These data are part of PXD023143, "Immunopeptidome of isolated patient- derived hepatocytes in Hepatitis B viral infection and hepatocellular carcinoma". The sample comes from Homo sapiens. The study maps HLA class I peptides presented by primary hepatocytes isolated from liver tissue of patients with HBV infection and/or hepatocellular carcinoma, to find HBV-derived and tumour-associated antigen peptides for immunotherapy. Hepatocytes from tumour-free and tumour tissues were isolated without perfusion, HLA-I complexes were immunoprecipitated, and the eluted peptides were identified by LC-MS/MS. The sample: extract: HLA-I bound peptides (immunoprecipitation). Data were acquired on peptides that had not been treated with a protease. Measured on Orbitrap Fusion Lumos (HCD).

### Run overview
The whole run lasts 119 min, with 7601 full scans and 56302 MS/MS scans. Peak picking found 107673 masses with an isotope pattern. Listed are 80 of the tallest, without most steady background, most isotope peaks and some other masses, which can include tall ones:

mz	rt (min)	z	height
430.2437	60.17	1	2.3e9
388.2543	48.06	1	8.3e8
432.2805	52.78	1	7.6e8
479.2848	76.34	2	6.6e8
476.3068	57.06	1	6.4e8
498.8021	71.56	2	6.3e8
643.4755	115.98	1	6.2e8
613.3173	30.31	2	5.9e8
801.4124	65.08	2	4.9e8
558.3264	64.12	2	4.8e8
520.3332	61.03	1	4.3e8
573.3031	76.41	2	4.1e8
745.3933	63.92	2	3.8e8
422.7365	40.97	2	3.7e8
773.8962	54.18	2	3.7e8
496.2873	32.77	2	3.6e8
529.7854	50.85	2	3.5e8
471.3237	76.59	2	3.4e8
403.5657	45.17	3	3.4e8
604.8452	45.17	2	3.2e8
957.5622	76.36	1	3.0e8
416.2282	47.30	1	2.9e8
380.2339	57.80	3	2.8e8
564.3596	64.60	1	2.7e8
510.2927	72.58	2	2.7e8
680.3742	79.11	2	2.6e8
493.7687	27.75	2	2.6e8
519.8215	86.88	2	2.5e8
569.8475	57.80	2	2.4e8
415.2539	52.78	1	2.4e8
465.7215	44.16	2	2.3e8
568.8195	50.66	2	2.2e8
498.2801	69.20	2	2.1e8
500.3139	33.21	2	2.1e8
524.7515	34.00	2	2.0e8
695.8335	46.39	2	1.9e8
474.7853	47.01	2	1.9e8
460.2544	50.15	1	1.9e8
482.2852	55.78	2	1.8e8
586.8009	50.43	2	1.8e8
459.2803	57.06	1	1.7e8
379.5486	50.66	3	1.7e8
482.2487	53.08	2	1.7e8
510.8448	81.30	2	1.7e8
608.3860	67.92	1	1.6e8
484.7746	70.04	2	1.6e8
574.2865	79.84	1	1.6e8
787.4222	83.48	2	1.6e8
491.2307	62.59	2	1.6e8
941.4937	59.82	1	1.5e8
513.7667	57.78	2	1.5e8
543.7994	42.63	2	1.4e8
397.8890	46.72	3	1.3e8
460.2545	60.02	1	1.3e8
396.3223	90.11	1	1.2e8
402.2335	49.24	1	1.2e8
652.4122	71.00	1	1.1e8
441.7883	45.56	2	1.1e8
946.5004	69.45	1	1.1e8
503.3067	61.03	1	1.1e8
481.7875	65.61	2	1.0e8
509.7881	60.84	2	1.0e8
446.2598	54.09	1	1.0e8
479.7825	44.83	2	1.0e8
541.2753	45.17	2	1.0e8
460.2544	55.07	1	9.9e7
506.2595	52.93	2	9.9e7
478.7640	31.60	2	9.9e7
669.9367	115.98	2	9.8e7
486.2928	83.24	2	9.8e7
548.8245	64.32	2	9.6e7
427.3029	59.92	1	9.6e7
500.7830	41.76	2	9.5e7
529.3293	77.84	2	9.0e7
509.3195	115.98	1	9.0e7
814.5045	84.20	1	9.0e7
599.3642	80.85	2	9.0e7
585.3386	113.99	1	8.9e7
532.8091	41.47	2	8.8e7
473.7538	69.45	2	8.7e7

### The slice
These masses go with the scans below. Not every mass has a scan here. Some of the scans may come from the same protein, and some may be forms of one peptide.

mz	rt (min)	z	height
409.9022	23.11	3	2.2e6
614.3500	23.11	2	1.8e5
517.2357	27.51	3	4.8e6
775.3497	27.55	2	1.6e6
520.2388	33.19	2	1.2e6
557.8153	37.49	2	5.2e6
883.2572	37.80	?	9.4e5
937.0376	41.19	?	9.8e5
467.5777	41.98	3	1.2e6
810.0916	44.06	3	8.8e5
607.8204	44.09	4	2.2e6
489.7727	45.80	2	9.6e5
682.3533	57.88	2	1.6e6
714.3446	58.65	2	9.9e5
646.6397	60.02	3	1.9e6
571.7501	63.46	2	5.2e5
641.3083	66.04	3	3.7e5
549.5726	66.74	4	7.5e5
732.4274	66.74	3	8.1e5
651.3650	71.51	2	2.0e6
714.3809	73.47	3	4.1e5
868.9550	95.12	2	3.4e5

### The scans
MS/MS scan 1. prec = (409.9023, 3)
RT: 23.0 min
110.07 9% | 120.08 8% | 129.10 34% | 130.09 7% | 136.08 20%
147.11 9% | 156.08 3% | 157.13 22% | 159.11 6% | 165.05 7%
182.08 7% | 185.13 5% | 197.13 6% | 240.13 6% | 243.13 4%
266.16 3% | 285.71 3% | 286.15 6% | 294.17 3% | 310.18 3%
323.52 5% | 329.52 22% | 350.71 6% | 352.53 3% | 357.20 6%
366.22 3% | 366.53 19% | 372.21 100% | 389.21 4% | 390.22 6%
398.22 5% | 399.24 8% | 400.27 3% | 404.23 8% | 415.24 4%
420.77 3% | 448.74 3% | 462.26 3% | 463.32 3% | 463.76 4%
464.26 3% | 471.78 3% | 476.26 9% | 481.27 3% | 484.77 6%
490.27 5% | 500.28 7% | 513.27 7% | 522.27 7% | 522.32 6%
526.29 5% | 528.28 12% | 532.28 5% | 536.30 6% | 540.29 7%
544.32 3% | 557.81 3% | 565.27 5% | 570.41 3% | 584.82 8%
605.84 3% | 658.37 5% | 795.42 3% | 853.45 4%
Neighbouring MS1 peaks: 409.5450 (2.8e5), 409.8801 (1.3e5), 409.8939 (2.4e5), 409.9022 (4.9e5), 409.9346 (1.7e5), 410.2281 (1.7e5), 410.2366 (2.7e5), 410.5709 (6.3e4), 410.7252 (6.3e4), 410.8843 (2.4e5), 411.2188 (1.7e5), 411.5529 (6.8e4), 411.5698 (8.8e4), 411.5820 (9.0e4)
Best candidate: RELERQRQL
Probability correct: 0.99
Identified fragments: 243.13 is y_2-17; 286.15 is b_2; 350.71 is y_5^2; 399.24 is b_3; 404.23 is p-17^3; 415.24 is y_6^2; 471.78 is y_7^2; 476.26 is b_7-17^2; 484.77 is b_7^2; 500.28 is a_4; 528.28 is b_4; 536.30 is y_8^2; 540.29 is b_8-17^2; 544.32 is y_4

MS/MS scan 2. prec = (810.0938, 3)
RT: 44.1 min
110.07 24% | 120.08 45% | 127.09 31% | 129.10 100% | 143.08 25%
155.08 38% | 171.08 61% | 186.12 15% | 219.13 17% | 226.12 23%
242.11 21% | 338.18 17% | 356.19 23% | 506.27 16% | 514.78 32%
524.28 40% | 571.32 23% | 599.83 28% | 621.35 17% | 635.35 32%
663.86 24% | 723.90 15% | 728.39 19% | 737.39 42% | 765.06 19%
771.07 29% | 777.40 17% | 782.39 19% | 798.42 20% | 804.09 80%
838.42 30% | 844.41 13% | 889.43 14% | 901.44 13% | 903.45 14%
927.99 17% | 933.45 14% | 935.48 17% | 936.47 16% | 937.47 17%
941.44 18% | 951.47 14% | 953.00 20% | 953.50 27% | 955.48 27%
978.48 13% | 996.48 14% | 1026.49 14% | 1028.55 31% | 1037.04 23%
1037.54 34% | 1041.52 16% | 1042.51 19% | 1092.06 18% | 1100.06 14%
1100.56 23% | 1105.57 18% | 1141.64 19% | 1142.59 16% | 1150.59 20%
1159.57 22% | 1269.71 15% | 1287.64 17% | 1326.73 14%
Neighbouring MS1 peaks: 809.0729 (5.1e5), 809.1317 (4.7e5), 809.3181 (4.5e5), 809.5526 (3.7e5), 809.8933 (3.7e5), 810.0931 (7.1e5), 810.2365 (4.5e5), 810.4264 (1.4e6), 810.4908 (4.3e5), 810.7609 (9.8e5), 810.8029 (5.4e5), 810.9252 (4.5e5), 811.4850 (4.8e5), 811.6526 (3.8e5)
Best candidate: KTSNVAREAALGAGFSDKTPAHTV
Probability correct: 0.99
Identified fragments: 110.07 is imm H; 120.08 is imm F; 143.08 is internal AA; 219.13 is y_2; 338.18 is y_3-18; 356.19 is y_3; 506.27 is y_5-18; 514.78 is b_10^2; 524.28 is y_5; 571.32 is b_11^2; 599.83 is b_12^2; 635.35 is b_13^2; 663.86 is b_14^2; 728.39 is b_15-18^2; 737.39 is b_15^2; 804.09 is p-18^3; 838.42 is b_17^2; 937.47 is y_9-18; 953.00 is b_19^2; 953.50 is b_19^2+i; 955.48 is y_9; 1028.55 is b_10; 1037.04 is b_21^2; 1037.54 is b_21^2+i; 1100.06 is y_22^2; 1100.56 is y_22^2+i; 1105.57 is b_22^2; 1141.64 is b_11; 1150.59 is y_23^2; 1159.57 is y_11; 1287.64 is y_13; 1326.73 is b_14

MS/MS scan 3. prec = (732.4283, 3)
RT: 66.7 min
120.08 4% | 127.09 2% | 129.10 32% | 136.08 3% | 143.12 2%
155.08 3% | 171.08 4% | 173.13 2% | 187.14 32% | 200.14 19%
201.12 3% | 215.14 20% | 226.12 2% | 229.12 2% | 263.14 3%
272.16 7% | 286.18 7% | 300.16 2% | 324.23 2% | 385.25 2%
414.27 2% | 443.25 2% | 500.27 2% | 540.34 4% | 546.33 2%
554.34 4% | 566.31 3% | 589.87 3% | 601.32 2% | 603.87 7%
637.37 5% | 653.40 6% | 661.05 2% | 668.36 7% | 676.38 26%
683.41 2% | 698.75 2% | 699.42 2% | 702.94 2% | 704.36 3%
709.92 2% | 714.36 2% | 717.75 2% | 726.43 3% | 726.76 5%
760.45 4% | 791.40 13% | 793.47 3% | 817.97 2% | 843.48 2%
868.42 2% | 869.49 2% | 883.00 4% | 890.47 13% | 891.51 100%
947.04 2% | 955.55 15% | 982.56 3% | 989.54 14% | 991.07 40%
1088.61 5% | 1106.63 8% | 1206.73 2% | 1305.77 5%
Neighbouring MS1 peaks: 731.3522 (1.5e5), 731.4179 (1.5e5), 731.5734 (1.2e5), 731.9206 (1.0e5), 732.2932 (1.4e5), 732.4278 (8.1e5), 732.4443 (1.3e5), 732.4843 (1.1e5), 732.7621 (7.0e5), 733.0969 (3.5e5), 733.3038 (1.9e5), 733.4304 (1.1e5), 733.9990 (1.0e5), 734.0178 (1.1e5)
Best candidate: TLAKPNIRNVVVVDGVRTPF
Probability correct: 0.90
Identified fragments: 120.08 is imm F; 187.14 is a_2; 200.14 is internal AK; 215.14 is b_2; 263.14 is y_2; 286.18 is b_3; 414.27 is b_4; 554.34 is b_10^2; 603.87 is b_11^2; 637.37 is y_17^3; 653.40 is b_12^2; 661.05 is y_18^3; 676.38 is y_6; 698.75 is y_19^3; 702.94 is b_13^2; 726.43 is p-18^3; 726.76 is p-17^3; 760.45 is b_14^2; 791.40 is y_7; 883.00 is y_16-17^2; 890.47 is y_8; 891.51 is y_16^2; 947.04 is y_17-17^2; 955.55 is y_17^2; 982.56 is y_18-17^2; 989.54 is y_9; 991.07 is y_18^2; 1088.61 is y_10; 1206.73 is b_11

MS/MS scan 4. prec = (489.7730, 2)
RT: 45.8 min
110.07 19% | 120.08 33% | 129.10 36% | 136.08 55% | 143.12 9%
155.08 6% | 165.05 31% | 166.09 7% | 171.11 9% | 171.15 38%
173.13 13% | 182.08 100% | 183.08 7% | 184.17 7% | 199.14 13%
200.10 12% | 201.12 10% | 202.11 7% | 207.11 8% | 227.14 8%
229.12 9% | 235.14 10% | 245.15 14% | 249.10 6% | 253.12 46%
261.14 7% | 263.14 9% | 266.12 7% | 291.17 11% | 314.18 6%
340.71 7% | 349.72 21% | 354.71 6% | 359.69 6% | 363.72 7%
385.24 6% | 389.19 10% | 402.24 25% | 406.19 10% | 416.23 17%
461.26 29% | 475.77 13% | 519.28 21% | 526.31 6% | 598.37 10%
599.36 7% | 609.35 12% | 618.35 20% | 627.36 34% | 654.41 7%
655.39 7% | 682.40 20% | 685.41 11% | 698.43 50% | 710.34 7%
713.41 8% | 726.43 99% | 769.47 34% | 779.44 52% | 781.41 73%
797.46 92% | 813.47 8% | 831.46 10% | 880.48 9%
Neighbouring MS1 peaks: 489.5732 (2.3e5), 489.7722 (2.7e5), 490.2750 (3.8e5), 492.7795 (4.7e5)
Best candidate: AQGRLTVAY
Probability correct: 0.99
Identified fragments: 136.08 is imm Y; 143.12 is internal VA-28; 171.11 is internal VA; 173.13 is internal TV-28; 182.08 is y_1; 183.08 is b_2-17; 200.10 is b_2; 201.12 is internal TV; 253.12 is y_2; 314.18 is b_6^2; 354.71 is b_7-18^2; 363.72 is b_7^2; 526.31 is b_5; 599.36 is a_6; 609.35 is b_6-18; 627.36 is b_6; 698.43 is a_7; 726.43 is b_7; 769.47 is a_8; 779.44 is y_7; 797.46 is b_8

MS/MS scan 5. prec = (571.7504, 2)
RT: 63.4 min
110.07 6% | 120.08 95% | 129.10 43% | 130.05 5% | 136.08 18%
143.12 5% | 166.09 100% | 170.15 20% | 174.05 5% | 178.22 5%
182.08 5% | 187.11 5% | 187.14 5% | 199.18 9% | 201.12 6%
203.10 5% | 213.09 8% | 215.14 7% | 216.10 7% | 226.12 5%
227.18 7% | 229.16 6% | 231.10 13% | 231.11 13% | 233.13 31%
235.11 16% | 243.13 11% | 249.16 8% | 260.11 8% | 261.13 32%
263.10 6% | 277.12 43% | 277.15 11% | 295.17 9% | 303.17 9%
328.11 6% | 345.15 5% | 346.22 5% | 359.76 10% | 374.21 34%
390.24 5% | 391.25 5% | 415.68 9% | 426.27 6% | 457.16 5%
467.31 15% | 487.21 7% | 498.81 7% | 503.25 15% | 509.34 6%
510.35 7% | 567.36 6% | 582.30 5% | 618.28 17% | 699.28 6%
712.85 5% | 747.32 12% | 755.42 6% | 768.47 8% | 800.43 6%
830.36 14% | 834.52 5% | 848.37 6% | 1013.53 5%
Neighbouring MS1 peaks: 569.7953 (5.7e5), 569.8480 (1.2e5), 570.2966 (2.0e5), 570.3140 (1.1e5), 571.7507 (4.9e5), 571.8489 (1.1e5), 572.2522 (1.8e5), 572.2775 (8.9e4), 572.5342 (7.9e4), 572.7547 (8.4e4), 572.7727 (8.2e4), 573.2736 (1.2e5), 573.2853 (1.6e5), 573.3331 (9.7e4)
Best candidate: M[Oxidation]IIEDETEF
Probability correct: 0.99
Identified fragments: 120.08 is imm F; 166.09 is y_1; 199.18 is internal II-28; 203.10 is internal ET-28; 213.09 is internal ET-18; 215.14 is internal IE-28; 227.18 is internal II; 231.10 is internal ET; 233.13 is a_2; 243.13 is internal IE; 261.13 is b_2; 277.12 is y_2-18; 346.22 is a_3; 374.21 is b_3; 487.21 is internal IEDE; 503.25 is b_4; 618.28 is b_5; 747.32 is b_6; 830.36 is b_7-18; 848.37 is b_7

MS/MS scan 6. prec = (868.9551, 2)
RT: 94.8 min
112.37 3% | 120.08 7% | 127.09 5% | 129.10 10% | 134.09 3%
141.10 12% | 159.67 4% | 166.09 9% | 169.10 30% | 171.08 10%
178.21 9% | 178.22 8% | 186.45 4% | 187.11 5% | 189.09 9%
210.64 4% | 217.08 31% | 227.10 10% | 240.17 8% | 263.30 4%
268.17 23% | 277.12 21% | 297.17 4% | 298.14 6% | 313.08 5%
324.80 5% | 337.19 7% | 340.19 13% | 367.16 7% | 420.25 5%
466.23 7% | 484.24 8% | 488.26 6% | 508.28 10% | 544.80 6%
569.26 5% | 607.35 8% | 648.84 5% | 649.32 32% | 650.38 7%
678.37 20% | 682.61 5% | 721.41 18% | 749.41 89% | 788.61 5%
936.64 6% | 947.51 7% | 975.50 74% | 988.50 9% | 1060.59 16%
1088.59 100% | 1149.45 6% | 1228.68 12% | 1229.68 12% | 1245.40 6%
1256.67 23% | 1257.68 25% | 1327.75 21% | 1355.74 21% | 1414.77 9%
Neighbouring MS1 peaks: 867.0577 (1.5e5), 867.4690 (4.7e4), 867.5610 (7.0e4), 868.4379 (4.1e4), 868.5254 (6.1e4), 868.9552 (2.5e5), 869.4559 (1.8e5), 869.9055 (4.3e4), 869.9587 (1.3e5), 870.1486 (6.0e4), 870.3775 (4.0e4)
Best candidate: RFNFLAPELPAVSEF
Probability correct: 0.99
Identified fragments: 120.08 is imm F; 141.10 is internal AP-28; 166.09 is y_1; 169.10 is internal AP; 187.11 is internal VS; 189.09 is internal SE-28; 217.08 is internal SE; 227.10 is internal PE; 268.17 is internal PAV; 277.12 is y_2-18; 298.14 is internal APE; 340.19 is internal PEL; 484.24 is internal PAVSE; 488.26 is b_8^2; 508.28 is internal PELPA; 544.80 is b_9^2; 607.35 is internal PELPAV; 649.32 is y_6; 650.38 is a_5; 678.37 is b_5; 721.41 is a_6; 749.41 is b_6; 947.51 is a_8; 975.50 is b_8; 988.50 is y_9; 1060.59 is a_9; 1088.59 is b_9; 1228.68 is a_11; 1229.68 is a_11+i; 1256.67 is b_11; 1257.68 is b_11+i; 1327.75 is a_12; 1355.74 is b_12

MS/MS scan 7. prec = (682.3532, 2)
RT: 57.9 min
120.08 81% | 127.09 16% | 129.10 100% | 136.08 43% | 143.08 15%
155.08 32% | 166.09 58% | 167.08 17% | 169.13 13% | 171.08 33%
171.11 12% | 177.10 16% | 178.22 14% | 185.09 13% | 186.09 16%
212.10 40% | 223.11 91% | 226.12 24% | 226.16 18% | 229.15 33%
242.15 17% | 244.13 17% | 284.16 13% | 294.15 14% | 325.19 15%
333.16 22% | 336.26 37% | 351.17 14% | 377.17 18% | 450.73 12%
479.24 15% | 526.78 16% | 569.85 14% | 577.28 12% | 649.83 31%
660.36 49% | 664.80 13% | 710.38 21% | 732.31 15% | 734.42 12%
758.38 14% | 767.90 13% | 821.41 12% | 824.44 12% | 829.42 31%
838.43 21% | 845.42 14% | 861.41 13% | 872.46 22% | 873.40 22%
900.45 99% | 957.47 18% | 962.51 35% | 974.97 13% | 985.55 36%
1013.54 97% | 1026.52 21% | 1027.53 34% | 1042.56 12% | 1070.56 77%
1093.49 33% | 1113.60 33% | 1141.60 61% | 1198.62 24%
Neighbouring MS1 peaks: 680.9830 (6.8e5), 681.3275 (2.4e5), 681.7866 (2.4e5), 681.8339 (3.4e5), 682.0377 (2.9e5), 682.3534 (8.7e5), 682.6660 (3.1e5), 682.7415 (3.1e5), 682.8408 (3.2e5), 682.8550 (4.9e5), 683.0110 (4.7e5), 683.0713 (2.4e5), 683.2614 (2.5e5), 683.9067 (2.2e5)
Best candidate: TSNVAREAALGAGF
Probability correct: 0.98
Identified fragments: 120.08 is imm F; 143.08 is internal AA; 166.09 is y_1; 171.08 is b_2-18; 171.11 is internal VA; 186.09 is internal GAG; 223.11 is y_2; 242.15 is internal ALG; 294.15 is y_3; 333.16 is y_4-18; 351.17 is y_4; 450.73 is b_9^2; 526.78 is b_11-18^2; 758.38 is b_7; 829.42 is b_8; 872.46 is a_9; 900.45 is b_9; 962.51 is y_10; 985.55 is a_10; 1013.54 is b_10; 1070.56 is b_11; 1113.60 is a_12; 1141.60 is b_12; 1198.62 is b_13

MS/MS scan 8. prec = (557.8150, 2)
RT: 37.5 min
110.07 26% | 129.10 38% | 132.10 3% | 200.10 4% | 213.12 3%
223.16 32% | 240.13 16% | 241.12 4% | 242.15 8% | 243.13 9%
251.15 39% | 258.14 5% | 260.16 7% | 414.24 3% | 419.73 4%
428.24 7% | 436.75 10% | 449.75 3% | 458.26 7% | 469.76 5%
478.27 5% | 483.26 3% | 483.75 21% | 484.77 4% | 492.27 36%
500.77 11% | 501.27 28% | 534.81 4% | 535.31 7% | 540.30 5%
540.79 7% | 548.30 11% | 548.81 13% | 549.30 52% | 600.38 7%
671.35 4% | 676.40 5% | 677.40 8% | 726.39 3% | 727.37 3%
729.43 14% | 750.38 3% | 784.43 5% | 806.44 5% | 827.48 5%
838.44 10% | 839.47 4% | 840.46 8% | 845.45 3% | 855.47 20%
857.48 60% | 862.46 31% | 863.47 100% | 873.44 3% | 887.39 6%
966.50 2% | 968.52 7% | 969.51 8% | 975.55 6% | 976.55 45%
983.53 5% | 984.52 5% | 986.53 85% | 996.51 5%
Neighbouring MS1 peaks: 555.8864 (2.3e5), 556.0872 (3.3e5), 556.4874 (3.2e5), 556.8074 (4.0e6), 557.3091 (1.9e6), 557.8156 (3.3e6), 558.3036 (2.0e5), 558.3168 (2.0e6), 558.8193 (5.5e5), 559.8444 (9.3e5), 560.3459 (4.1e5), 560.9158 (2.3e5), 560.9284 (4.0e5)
Best candidate: KEQERLAQL
Probability correct: 0.99
Identified fragments: 132.10 is y_1; 200.10 is internal AQ; 240.13 is b_2-18; 241.12 is b_2-17; 242.15 is y_2-18; 243.13 is y_2-17; 258.14 is b_2; 260.16 is y_2; 419.73 is b_7-17^2; 428.24 is b_7^2; 483.26 is b_8-18^2; 483.75 is b_8-17^2; 492.27 is b_8^2; 548.81 is p-18^2; 549.30 is p-17^2; 600.38 is y_5; 671.35 is b_5; 729.43 is y_6; 784.43 is b_6; 838.44 is b_7-17; 839.47 is y_7-18; 840.46 is y_7-17; 855.47 is b_7; 857.48 is y_7; 966.50 is b_8-17; 968.52 is y_8-18; 969.51 is y_8-17; 983.53 is b_8; 986.53 is y_8

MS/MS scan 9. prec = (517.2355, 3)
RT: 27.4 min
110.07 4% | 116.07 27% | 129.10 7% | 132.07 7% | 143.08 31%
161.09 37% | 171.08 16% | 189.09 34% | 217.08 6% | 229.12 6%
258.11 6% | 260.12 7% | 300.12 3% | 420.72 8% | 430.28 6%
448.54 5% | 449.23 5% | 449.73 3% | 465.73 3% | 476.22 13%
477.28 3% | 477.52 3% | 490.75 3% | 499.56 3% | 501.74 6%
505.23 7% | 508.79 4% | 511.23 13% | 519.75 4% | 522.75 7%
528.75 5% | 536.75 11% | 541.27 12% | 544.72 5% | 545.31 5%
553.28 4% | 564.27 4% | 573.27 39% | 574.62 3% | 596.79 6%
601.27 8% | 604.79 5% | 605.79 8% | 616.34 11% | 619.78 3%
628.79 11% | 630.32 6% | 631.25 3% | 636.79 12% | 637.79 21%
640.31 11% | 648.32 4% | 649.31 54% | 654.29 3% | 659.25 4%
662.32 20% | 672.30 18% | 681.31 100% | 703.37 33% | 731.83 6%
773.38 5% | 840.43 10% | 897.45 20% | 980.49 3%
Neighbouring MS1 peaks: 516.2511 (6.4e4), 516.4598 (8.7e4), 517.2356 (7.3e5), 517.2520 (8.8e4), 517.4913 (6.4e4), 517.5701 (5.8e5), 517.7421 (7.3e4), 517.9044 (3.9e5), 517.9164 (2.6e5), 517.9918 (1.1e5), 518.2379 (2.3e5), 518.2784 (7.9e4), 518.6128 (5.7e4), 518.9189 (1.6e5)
Best candidate: STSETM[Oxidation]GHSADRLAA
Probability correct: 0.99
Identified fragments: 110.07 is imm H; 143.08 is y_2-18; 161.09 is y_2; 171.08 is b_2-18; 189.09 is b_2; 217.08 is internal SE; 258.11 is b_3-18; 420.72 is y_8^2; 430.28 is y_4; 449.23 is y_9^2; 490.75 is y_10-64^2; 511.23 is p-18^3; 522.75 is y_10^2; 541.27 is y_11-64^2; 545.31 is y_5; 564.27 is y_11-18^2; 573.27 is y_11^2; 605.79 is y_12-64^2; 616.34 is y_6; 628.79 is y_12-18^2; 637.79 is y_12^2; 649.31 is y_13-64^2; 672.30 is y_13-18^2; 681.31 is y_13^2; 703.37 is y_7; 731.83 is y_14^2; 840.43 is y_8; 897.45 is y_9; 980.49 is y_10-64

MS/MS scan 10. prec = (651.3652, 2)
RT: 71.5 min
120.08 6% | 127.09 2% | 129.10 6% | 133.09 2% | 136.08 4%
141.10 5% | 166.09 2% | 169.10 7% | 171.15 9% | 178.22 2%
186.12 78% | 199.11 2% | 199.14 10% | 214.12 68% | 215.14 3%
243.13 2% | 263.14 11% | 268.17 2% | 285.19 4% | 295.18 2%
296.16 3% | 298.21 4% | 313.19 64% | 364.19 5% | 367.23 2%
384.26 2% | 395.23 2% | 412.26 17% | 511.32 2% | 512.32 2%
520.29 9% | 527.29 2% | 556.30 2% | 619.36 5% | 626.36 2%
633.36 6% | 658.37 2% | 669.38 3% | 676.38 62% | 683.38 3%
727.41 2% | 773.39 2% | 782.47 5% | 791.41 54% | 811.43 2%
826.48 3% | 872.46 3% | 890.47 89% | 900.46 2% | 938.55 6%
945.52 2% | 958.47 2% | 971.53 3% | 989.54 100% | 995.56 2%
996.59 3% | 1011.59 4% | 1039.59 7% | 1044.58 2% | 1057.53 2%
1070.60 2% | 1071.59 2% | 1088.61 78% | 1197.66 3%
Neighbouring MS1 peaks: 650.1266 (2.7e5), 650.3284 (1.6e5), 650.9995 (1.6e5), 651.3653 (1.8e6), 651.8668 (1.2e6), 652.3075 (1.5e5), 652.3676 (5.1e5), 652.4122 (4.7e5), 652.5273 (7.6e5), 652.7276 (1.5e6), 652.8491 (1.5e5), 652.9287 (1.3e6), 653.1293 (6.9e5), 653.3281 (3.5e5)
Relative to scan 3, the neutral mass is about 893.55 Da lighter. Recurring here: scan 3's y_2, y_6, y_7, y_8, y_9 and y_10. Shifted by that mass: that scan's b_11 to 313.19 (b_3 here).
Best candidate: NVVVVDGVRTPF
Probability correct: 0.99
Identified fragments: 120.08 is imm F; 166.09 is y_1; 171.15 is internal VV-28; 186.12 is a_2; 199.11 is internal TP; 199.14 is internal VV; 214.12 is b_2; 263.14 is y_2; 285.19 is a_3; 295.18 is b_3-18; 296.16 is b_3-17; 298.21 is internal VVV; 313.19 is b_3; 364.19 is y_3; 384.26 is a_4; 395.23 is b_4-17; 412.26 is b_4; 511.32 is b_5; 520.29 is y_4; 619.36 is y_5; 658.37 is y_6-18; 676.38 is y_6; 683.38 is b_7; 773.39 is y_7-18; 791.41 is y_7; 872.46 is y_8-18; 890.47 is y_8; 938.55 is b_9; 971.53 is y_9-18; 989.54 is y_9; 1011.59 is a_10; 1039.59 is b_10; 1070.60 is y_10-18; 1088.61 is y_10

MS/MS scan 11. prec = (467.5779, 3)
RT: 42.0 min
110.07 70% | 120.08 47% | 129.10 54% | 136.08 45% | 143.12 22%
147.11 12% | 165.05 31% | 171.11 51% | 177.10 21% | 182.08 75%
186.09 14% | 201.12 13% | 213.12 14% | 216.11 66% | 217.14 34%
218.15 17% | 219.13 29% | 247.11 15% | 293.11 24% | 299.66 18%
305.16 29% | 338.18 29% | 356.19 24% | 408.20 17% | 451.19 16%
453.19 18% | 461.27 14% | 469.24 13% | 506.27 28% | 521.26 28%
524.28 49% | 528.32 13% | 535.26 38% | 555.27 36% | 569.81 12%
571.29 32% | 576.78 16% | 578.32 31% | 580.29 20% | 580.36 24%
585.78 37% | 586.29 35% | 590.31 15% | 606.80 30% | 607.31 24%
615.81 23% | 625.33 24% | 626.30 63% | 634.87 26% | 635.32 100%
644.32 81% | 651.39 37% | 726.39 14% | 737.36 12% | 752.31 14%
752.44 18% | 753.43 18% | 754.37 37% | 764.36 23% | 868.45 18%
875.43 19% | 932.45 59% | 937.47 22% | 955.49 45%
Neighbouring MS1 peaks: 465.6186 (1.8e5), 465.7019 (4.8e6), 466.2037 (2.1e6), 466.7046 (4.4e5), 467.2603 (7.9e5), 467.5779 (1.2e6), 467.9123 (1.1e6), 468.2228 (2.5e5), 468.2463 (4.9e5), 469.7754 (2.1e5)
Against scan 2, this peptide measures about 1027.55 Da lighter. Recurring here: that scan's y_2, y_3, y_5 and y_9.
Best candidate: LGAGFSDKTPAHTV
Probability correct: 0.99
Identified fragments: 110.07 is imm H; 120.08 is imm F; 143.12 is a_2; 171.11 is b_2; 186.09 is internal GAG; 201.12 is y_2-18; 219.13 is y_2; 338.18 is y_3-18; 356.19 is y_3; 469.24 is y_9-18^2; 506.27 is y_5-18; 524.28 is y_5; 571.29 is y_11-18^2; 580.29 is y_11^2; 606.80 is y_12-18^2; 615.81 is y_12^2; 625.33 is y_6; 635.32 is y_13-18^2; 644.32 is y_13^2; 753.43 is y_7; 868.45 is y_8; 937.47 is y_9-18; 955.49 is y_9

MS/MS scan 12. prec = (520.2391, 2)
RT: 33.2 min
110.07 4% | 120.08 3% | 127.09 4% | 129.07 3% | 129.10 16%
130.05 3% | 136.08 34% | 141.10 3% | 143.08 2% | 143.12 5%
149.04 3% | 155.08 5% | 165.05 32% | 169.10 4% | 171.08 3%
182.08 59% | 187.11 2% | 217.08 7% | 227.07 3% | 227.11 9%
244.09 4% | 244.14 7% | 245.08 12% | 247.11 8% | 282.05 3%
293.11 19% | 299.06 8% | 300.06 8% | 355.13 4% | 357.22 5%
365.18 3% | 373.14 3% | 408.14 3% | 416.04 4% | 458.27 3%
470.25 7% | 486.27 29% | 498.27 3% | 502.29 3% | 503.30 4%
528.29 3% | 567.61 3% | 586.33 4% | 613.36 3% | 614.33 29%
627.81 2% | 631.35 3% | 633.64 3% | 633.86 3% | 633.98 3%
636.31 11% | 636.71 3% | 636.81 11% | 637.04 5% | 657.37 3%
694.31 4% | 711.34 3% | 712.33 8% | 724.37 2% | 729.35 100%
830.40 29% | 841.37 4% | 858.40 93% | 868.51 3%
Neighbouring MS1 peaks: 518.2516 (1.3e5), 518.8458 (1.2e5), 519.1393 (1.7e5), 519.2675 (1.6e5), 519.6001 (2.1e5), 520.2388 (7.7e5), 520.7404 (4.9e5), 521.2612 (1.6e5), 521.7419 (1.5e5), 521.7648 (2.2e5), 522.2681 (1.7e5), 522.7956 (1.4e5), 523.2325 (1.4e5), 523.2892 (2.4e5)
Best candidate: SRLEQDEY
Probability correct: 0.98
Identified fragments: 136.08 is imm Y; 182.08 is y_1; 217.08 is internal DE-28; 227.07 is internal DE-18; 227.11 is b_2-17; 244.09 is internal QD; 244.14 is b_2; 245.08 is internal DE; 293.11 is y_2-18; 355.13 is internal EQD-18; 357.22 is b_3; 365.18 is b_6^2; 373.14 is internal EQD; 408.14 is y_3-18; 458.27 is a_4; 486.27 is b_4; 586.33 is a_5; 614.33 is b_5; 711.34 is b_6-18; 712.33 is b_6-17; 729.35 is b_6; 830.40 is a_7; 841.37 is b_7-17; 858.40 is b_7

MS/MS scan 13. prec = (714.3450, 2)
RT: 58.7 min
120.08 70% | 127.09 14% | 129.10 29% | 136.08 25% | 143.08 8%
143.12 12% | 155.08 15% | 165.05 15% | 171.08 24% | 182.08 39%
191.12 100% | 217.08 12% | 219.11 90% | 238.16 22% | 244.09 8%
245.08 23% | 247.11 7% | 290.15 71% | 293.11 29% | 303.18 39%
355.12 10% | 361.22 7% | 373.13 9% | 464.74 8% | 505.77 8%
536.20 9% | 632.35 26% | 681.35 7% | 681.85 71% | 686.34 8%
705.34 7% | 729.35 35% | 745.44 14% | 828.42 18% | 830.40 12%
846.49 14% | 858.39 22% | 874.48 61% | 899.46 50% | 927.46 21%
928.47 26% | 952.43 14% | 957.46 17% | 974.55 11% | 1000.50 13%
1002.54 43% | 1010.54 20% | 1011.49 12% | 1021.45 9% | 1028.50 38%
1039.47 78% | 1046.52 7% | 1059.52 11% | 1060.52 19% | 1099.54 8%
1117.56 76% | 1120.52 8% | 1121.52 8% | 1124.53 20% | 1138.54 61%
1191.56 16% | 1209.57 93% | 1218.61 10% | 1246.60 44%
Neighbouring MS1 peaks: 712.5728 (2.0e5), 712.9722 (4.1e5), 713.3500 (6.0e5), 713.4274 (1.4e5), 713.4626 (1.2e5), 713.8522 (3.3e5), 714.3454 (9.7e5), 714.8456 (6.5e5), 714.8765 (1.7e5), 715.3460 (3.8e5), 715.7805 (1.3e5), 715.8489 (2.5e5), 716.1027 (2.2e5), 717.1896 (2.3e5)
Relative to scan 12, this peptide measures about 388.21 Da heavier. Shared peaks include that scan's y_1. Moved by the same mass: scan 12's b_2 to 632.35 (b_6 here), b_3 to 745.44 (b_7 here), b_4 to 874.48 (b_8 here), b_5 to 1002.54 (b_9 here), b_6 to 1117.56 (b_10 here).
Best candidate: AFAVSRLEQDEY
Probability correct: 0.99
Identified fragments: 120.08 is imm F; 136.08 is imm Y; 182.08 is y_1; 191.12 is a_2; 217.08 is internal DE-28; 219.11 is b_2; 244.09 is internal QD; 245.08 is internal DE; 290.15 is b_3; 293.11 is y_2-18; 355.12 is internal EQD-18; 373.13 is internal EQD; 536.20 is y_4-18; 632.35 is b_6; 705.34 is p-18^2; 745.44 is b_7; 846.49 is a_8; 874.48 is b_8; 952.43 is y_7; 974.55 is a_9; 1002.54 is b_9; 1021.45 is y_8-18; 1039.47 is y_8; 1117.56 is b_10; 1120.52 is y_9-18; 1121.52 is y_9-18+i; 1138.54 is y_9; 1191.56 is y_10-18; 1209.57 is y_10; 1218.61 is a_11; 1246.60 is b_11

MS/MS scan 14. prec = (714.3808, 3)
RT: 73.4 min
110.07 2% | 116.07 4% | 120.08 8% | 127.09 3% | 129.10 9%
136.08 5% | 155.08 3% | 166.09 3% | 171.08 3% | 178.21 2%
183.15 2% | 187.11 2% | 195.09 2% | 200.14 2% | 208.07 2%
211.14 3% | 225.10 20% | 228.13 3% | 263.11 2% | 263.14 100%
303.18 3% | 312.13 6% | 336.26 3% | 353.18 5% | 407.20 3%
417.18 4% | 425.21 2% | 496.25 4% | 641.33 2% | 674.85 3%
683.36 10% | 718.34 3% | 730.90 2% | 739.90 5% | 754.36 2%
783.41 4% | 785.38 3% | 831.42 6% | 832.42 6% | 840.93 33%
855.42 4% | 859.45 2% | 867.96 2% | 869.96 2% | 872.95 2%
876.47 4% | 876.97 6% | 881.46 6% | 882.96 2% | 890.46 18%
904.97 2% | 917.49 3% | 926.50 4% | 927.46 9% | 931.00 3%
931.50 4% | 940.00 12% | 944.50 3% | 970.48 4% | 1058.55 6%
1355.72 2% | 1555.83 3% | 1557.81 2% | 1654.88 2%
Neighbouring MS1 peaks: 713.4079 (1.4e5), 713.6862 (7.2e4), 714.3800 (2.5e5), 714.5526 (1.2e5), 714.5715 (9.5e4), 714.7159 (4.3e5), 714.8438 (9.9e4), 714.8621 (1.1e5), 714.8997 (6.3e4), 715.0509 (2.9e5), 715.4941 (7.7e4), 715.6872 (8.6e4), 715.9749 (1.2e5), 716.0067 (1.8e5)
Best candidate: SHSLAKKAQDEGLLSDVVPF
Probability correct: 0.99
Identified fragments: 110.07 is imm H; 120.08 is imm F; 166.09 is y_1; 200.14 is internal AK; 225.10 is b_2; 263.14 is y_2; 312.13 is b_3; 407.20 is b_4-18; 425.21 is b_4; 496.25 is b_5; 683.36 is b_13^2; 730.90 is b_14-18^2; 739.90 is b_14^2; 783.41 is b_15^2; 832.42 is b_16-17^2; 840.93 is b_16^2; 881.46 is b_17-18^2; 890.46 is b_17^2; 931.00 is b_18-18^2; 931.50 is b_18-18^2+i; 940.00 is b_18^2

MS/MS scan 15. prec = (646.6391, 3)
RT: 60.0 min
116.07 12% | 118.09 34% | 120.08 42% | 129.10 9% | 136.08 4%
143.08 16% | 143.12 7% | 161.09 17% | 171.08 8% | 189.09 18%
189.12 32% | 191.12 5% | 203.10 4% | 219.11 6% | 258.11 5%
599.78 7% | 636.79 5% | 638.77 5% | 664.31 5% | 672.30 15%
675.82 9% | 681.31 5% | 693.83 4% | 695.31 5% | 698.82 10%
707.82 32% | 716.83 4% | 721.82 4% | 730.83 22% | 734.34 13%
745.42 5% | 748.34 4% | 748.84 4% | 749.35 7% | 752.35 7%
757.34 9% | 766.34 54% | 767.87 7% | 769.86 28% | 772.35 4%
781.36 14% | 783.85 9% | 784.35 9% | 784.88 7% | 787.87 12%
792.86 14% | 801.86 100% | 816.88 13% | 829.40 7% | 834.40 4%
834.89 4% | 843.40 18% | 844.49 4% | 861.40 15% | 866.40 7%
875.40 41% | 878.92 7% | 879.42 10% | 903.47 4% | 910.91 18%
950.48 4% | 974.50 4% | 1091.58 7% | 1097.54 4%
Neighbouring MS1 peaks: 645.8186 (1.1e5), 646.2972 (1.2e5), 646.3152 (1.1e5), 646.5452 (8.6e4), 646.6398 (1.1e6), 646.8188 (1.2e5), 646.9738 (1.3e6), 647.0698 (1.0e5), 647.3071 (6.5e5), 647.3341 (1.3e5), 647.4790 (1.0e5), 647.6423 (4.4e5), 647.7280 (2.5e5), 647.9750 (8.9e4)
Best candidate: STSETM[Oxidation]GHSADRLAAAFAV
Probability correct: 0.99
Identified fragments: 118.09 is y_1; 120.08 is imm F; 143.08 is internal AA; 161.09 is a_2; 171.08 is b_2-18; 189.09 is b_2; 189.12 is y_2; 191.12 is internal AF-28; 219.11 is internal AF; 258.11 is b_3-18; 638.77 is b_12^2; 695.31 is b_13^2; 721.82 is b_14-18^2; 730.83 is b_14^2; 757.34 is b_15-18^2; 766.34 is b_15^2; 792.86 is b_16-18^2; 801.86 is b_16^2; 866.40 is b_17-18^2; 875.40 is b_17^2; 910.91 is b_18^2; 1091.58 is y_11

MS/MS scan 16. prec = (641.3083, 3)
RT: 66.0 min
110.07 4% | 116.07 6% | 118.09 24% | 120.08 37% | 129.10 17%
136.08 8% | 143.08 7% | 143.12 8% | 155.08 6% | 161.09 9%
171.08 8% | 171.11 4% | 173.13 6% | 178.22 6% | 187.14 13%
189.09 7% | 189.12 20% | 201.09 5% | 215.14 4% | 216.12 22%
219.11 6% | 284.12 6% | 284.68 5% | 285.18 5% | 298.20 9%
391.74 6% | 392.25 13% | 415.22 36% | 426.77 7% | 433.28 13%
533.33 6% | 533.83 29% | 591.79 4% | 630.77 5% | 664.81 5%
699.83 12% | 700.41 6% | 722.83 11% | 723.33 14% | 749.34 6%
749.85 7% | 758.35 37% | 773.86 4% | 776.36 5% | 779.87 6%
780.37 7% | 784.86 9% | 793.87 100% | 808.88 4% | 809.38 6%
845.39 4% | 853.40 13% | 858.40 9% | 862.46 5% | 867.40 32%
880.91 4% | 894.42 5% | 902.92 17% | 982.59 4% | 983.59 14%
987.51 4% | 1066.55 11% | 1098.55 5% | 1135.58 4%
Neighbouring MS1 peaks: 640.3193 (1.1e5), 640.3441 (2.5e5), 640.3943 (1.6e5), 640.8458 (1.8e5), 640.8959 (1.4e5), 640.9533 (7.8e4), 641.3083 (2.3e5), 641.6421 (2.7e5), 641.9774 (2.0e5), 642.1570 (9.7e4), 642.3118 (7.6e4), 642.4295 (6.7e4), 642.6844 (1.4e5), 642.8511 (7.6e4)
Against scan 15, this peptide measures about 15.99 Da lighter. Shared peaks include scan 15's b_2, y_1 and y_2. Moved by the same mass, divided by the ion's charge: that scan's b_12^2 to 630.77, b_14^2 to 722.83, b_15^2 to 758.35, b_16^2 to 793.87, b_17^2 to 867.40.
Best candidate: STSETMGHSADRLAAAFAV
Probability correct: 0.90
Identified fragments: 110.07 is imm H; 118.09 is y_1; 120.08 is imm F; 143.08 is internal AA; 161.09 is a_2; 171.08 is b_2-18; 171.11 is y_2-18; 189.09 is b_2; 189.12 is y_2; 219.11 is internal AF; 630.77 is b_12^2; 722.83 is b_14^2; 723.33 is b_14^2+i; 749.34 is b_15-18^2; 749.85 is b_15-18^2+i; 758.35 is b_15^2; 784.86 is b_16-18^2; 793.87 is b_16^2; 858.40 is b_17-18^2; 867.40 is b_17^2; 902.92 is b_18^2

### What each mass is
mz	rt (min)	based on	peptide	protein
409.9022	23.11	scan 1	RELERQRQL	ITSN1
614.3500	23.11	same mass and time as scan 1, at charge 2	RELERQRQL	ITSN1
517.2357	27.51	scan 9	STSETM[Oxidation]GHSADRLAA	HADHB
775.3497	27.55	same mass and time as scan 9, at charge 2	STSETM[Oxidation]GHSADRLAA	HADHB
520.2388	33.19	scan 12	SRLEQDEY	HADHB
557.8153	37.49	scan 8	KEQERLAQL	ITSN1
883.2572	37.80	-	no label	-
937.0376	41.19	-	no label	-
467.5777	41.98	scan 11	LGAGFSDKTPAHTV	HADHB
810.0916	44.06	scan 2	KTSNVAREAALGAGFSDKTPAHTV	HADHB
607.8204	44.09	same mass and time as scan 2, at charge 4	KTSNVAREAALGAGFSDKTPAHTV	HADHB
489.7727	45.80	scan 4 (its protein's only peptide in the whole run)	AQGRLTVAY	LRP3 (rests on one peptide)
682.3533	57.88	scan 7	TSNVAREAALGAGF	HADHB
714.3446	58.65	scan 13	AFAVSRLEQDEY	HADHB
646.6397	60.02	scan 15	STSETM[Oxidation]GHSADRLAAAFAV	HADHB
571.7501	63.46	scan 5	M[Oxidation]IIEDETEF	CMTR1
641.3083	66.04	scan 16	STSETMGHSADRLAAAFAV	HADHB
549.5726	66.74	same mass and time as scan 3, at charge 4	TLAKPNIRNVVVVDGVRTPF	HADHB
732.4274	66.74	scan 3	TLAKPNIRNVVVVDGVRTPF	HADHB
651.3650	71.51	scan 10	NVVVVDGVRTPF	HADHB
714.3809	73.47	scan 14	SHSLAKKAQDEGLLSDVVPF	HADHB
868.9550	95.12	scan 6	RFNFLAPELPAVSEF	HADHB

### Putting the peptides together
- Scans 1 and 8: 2 peptides of Intersectin-1 (ITSN1, Q15811). These scans cover residues 378-386 and 439-447 of its 1721 residues.
- Scans 2, 3, 6, 7, 9, 10, 11, 12, 13, 14, 15 and 16: 11 peptides of Trifunctional enzyme subunit beta, mitochondrial (HADHB, P55084). These scans cover residues 45-64, 111-134, 203-244 and 248-267 of its 474 residues.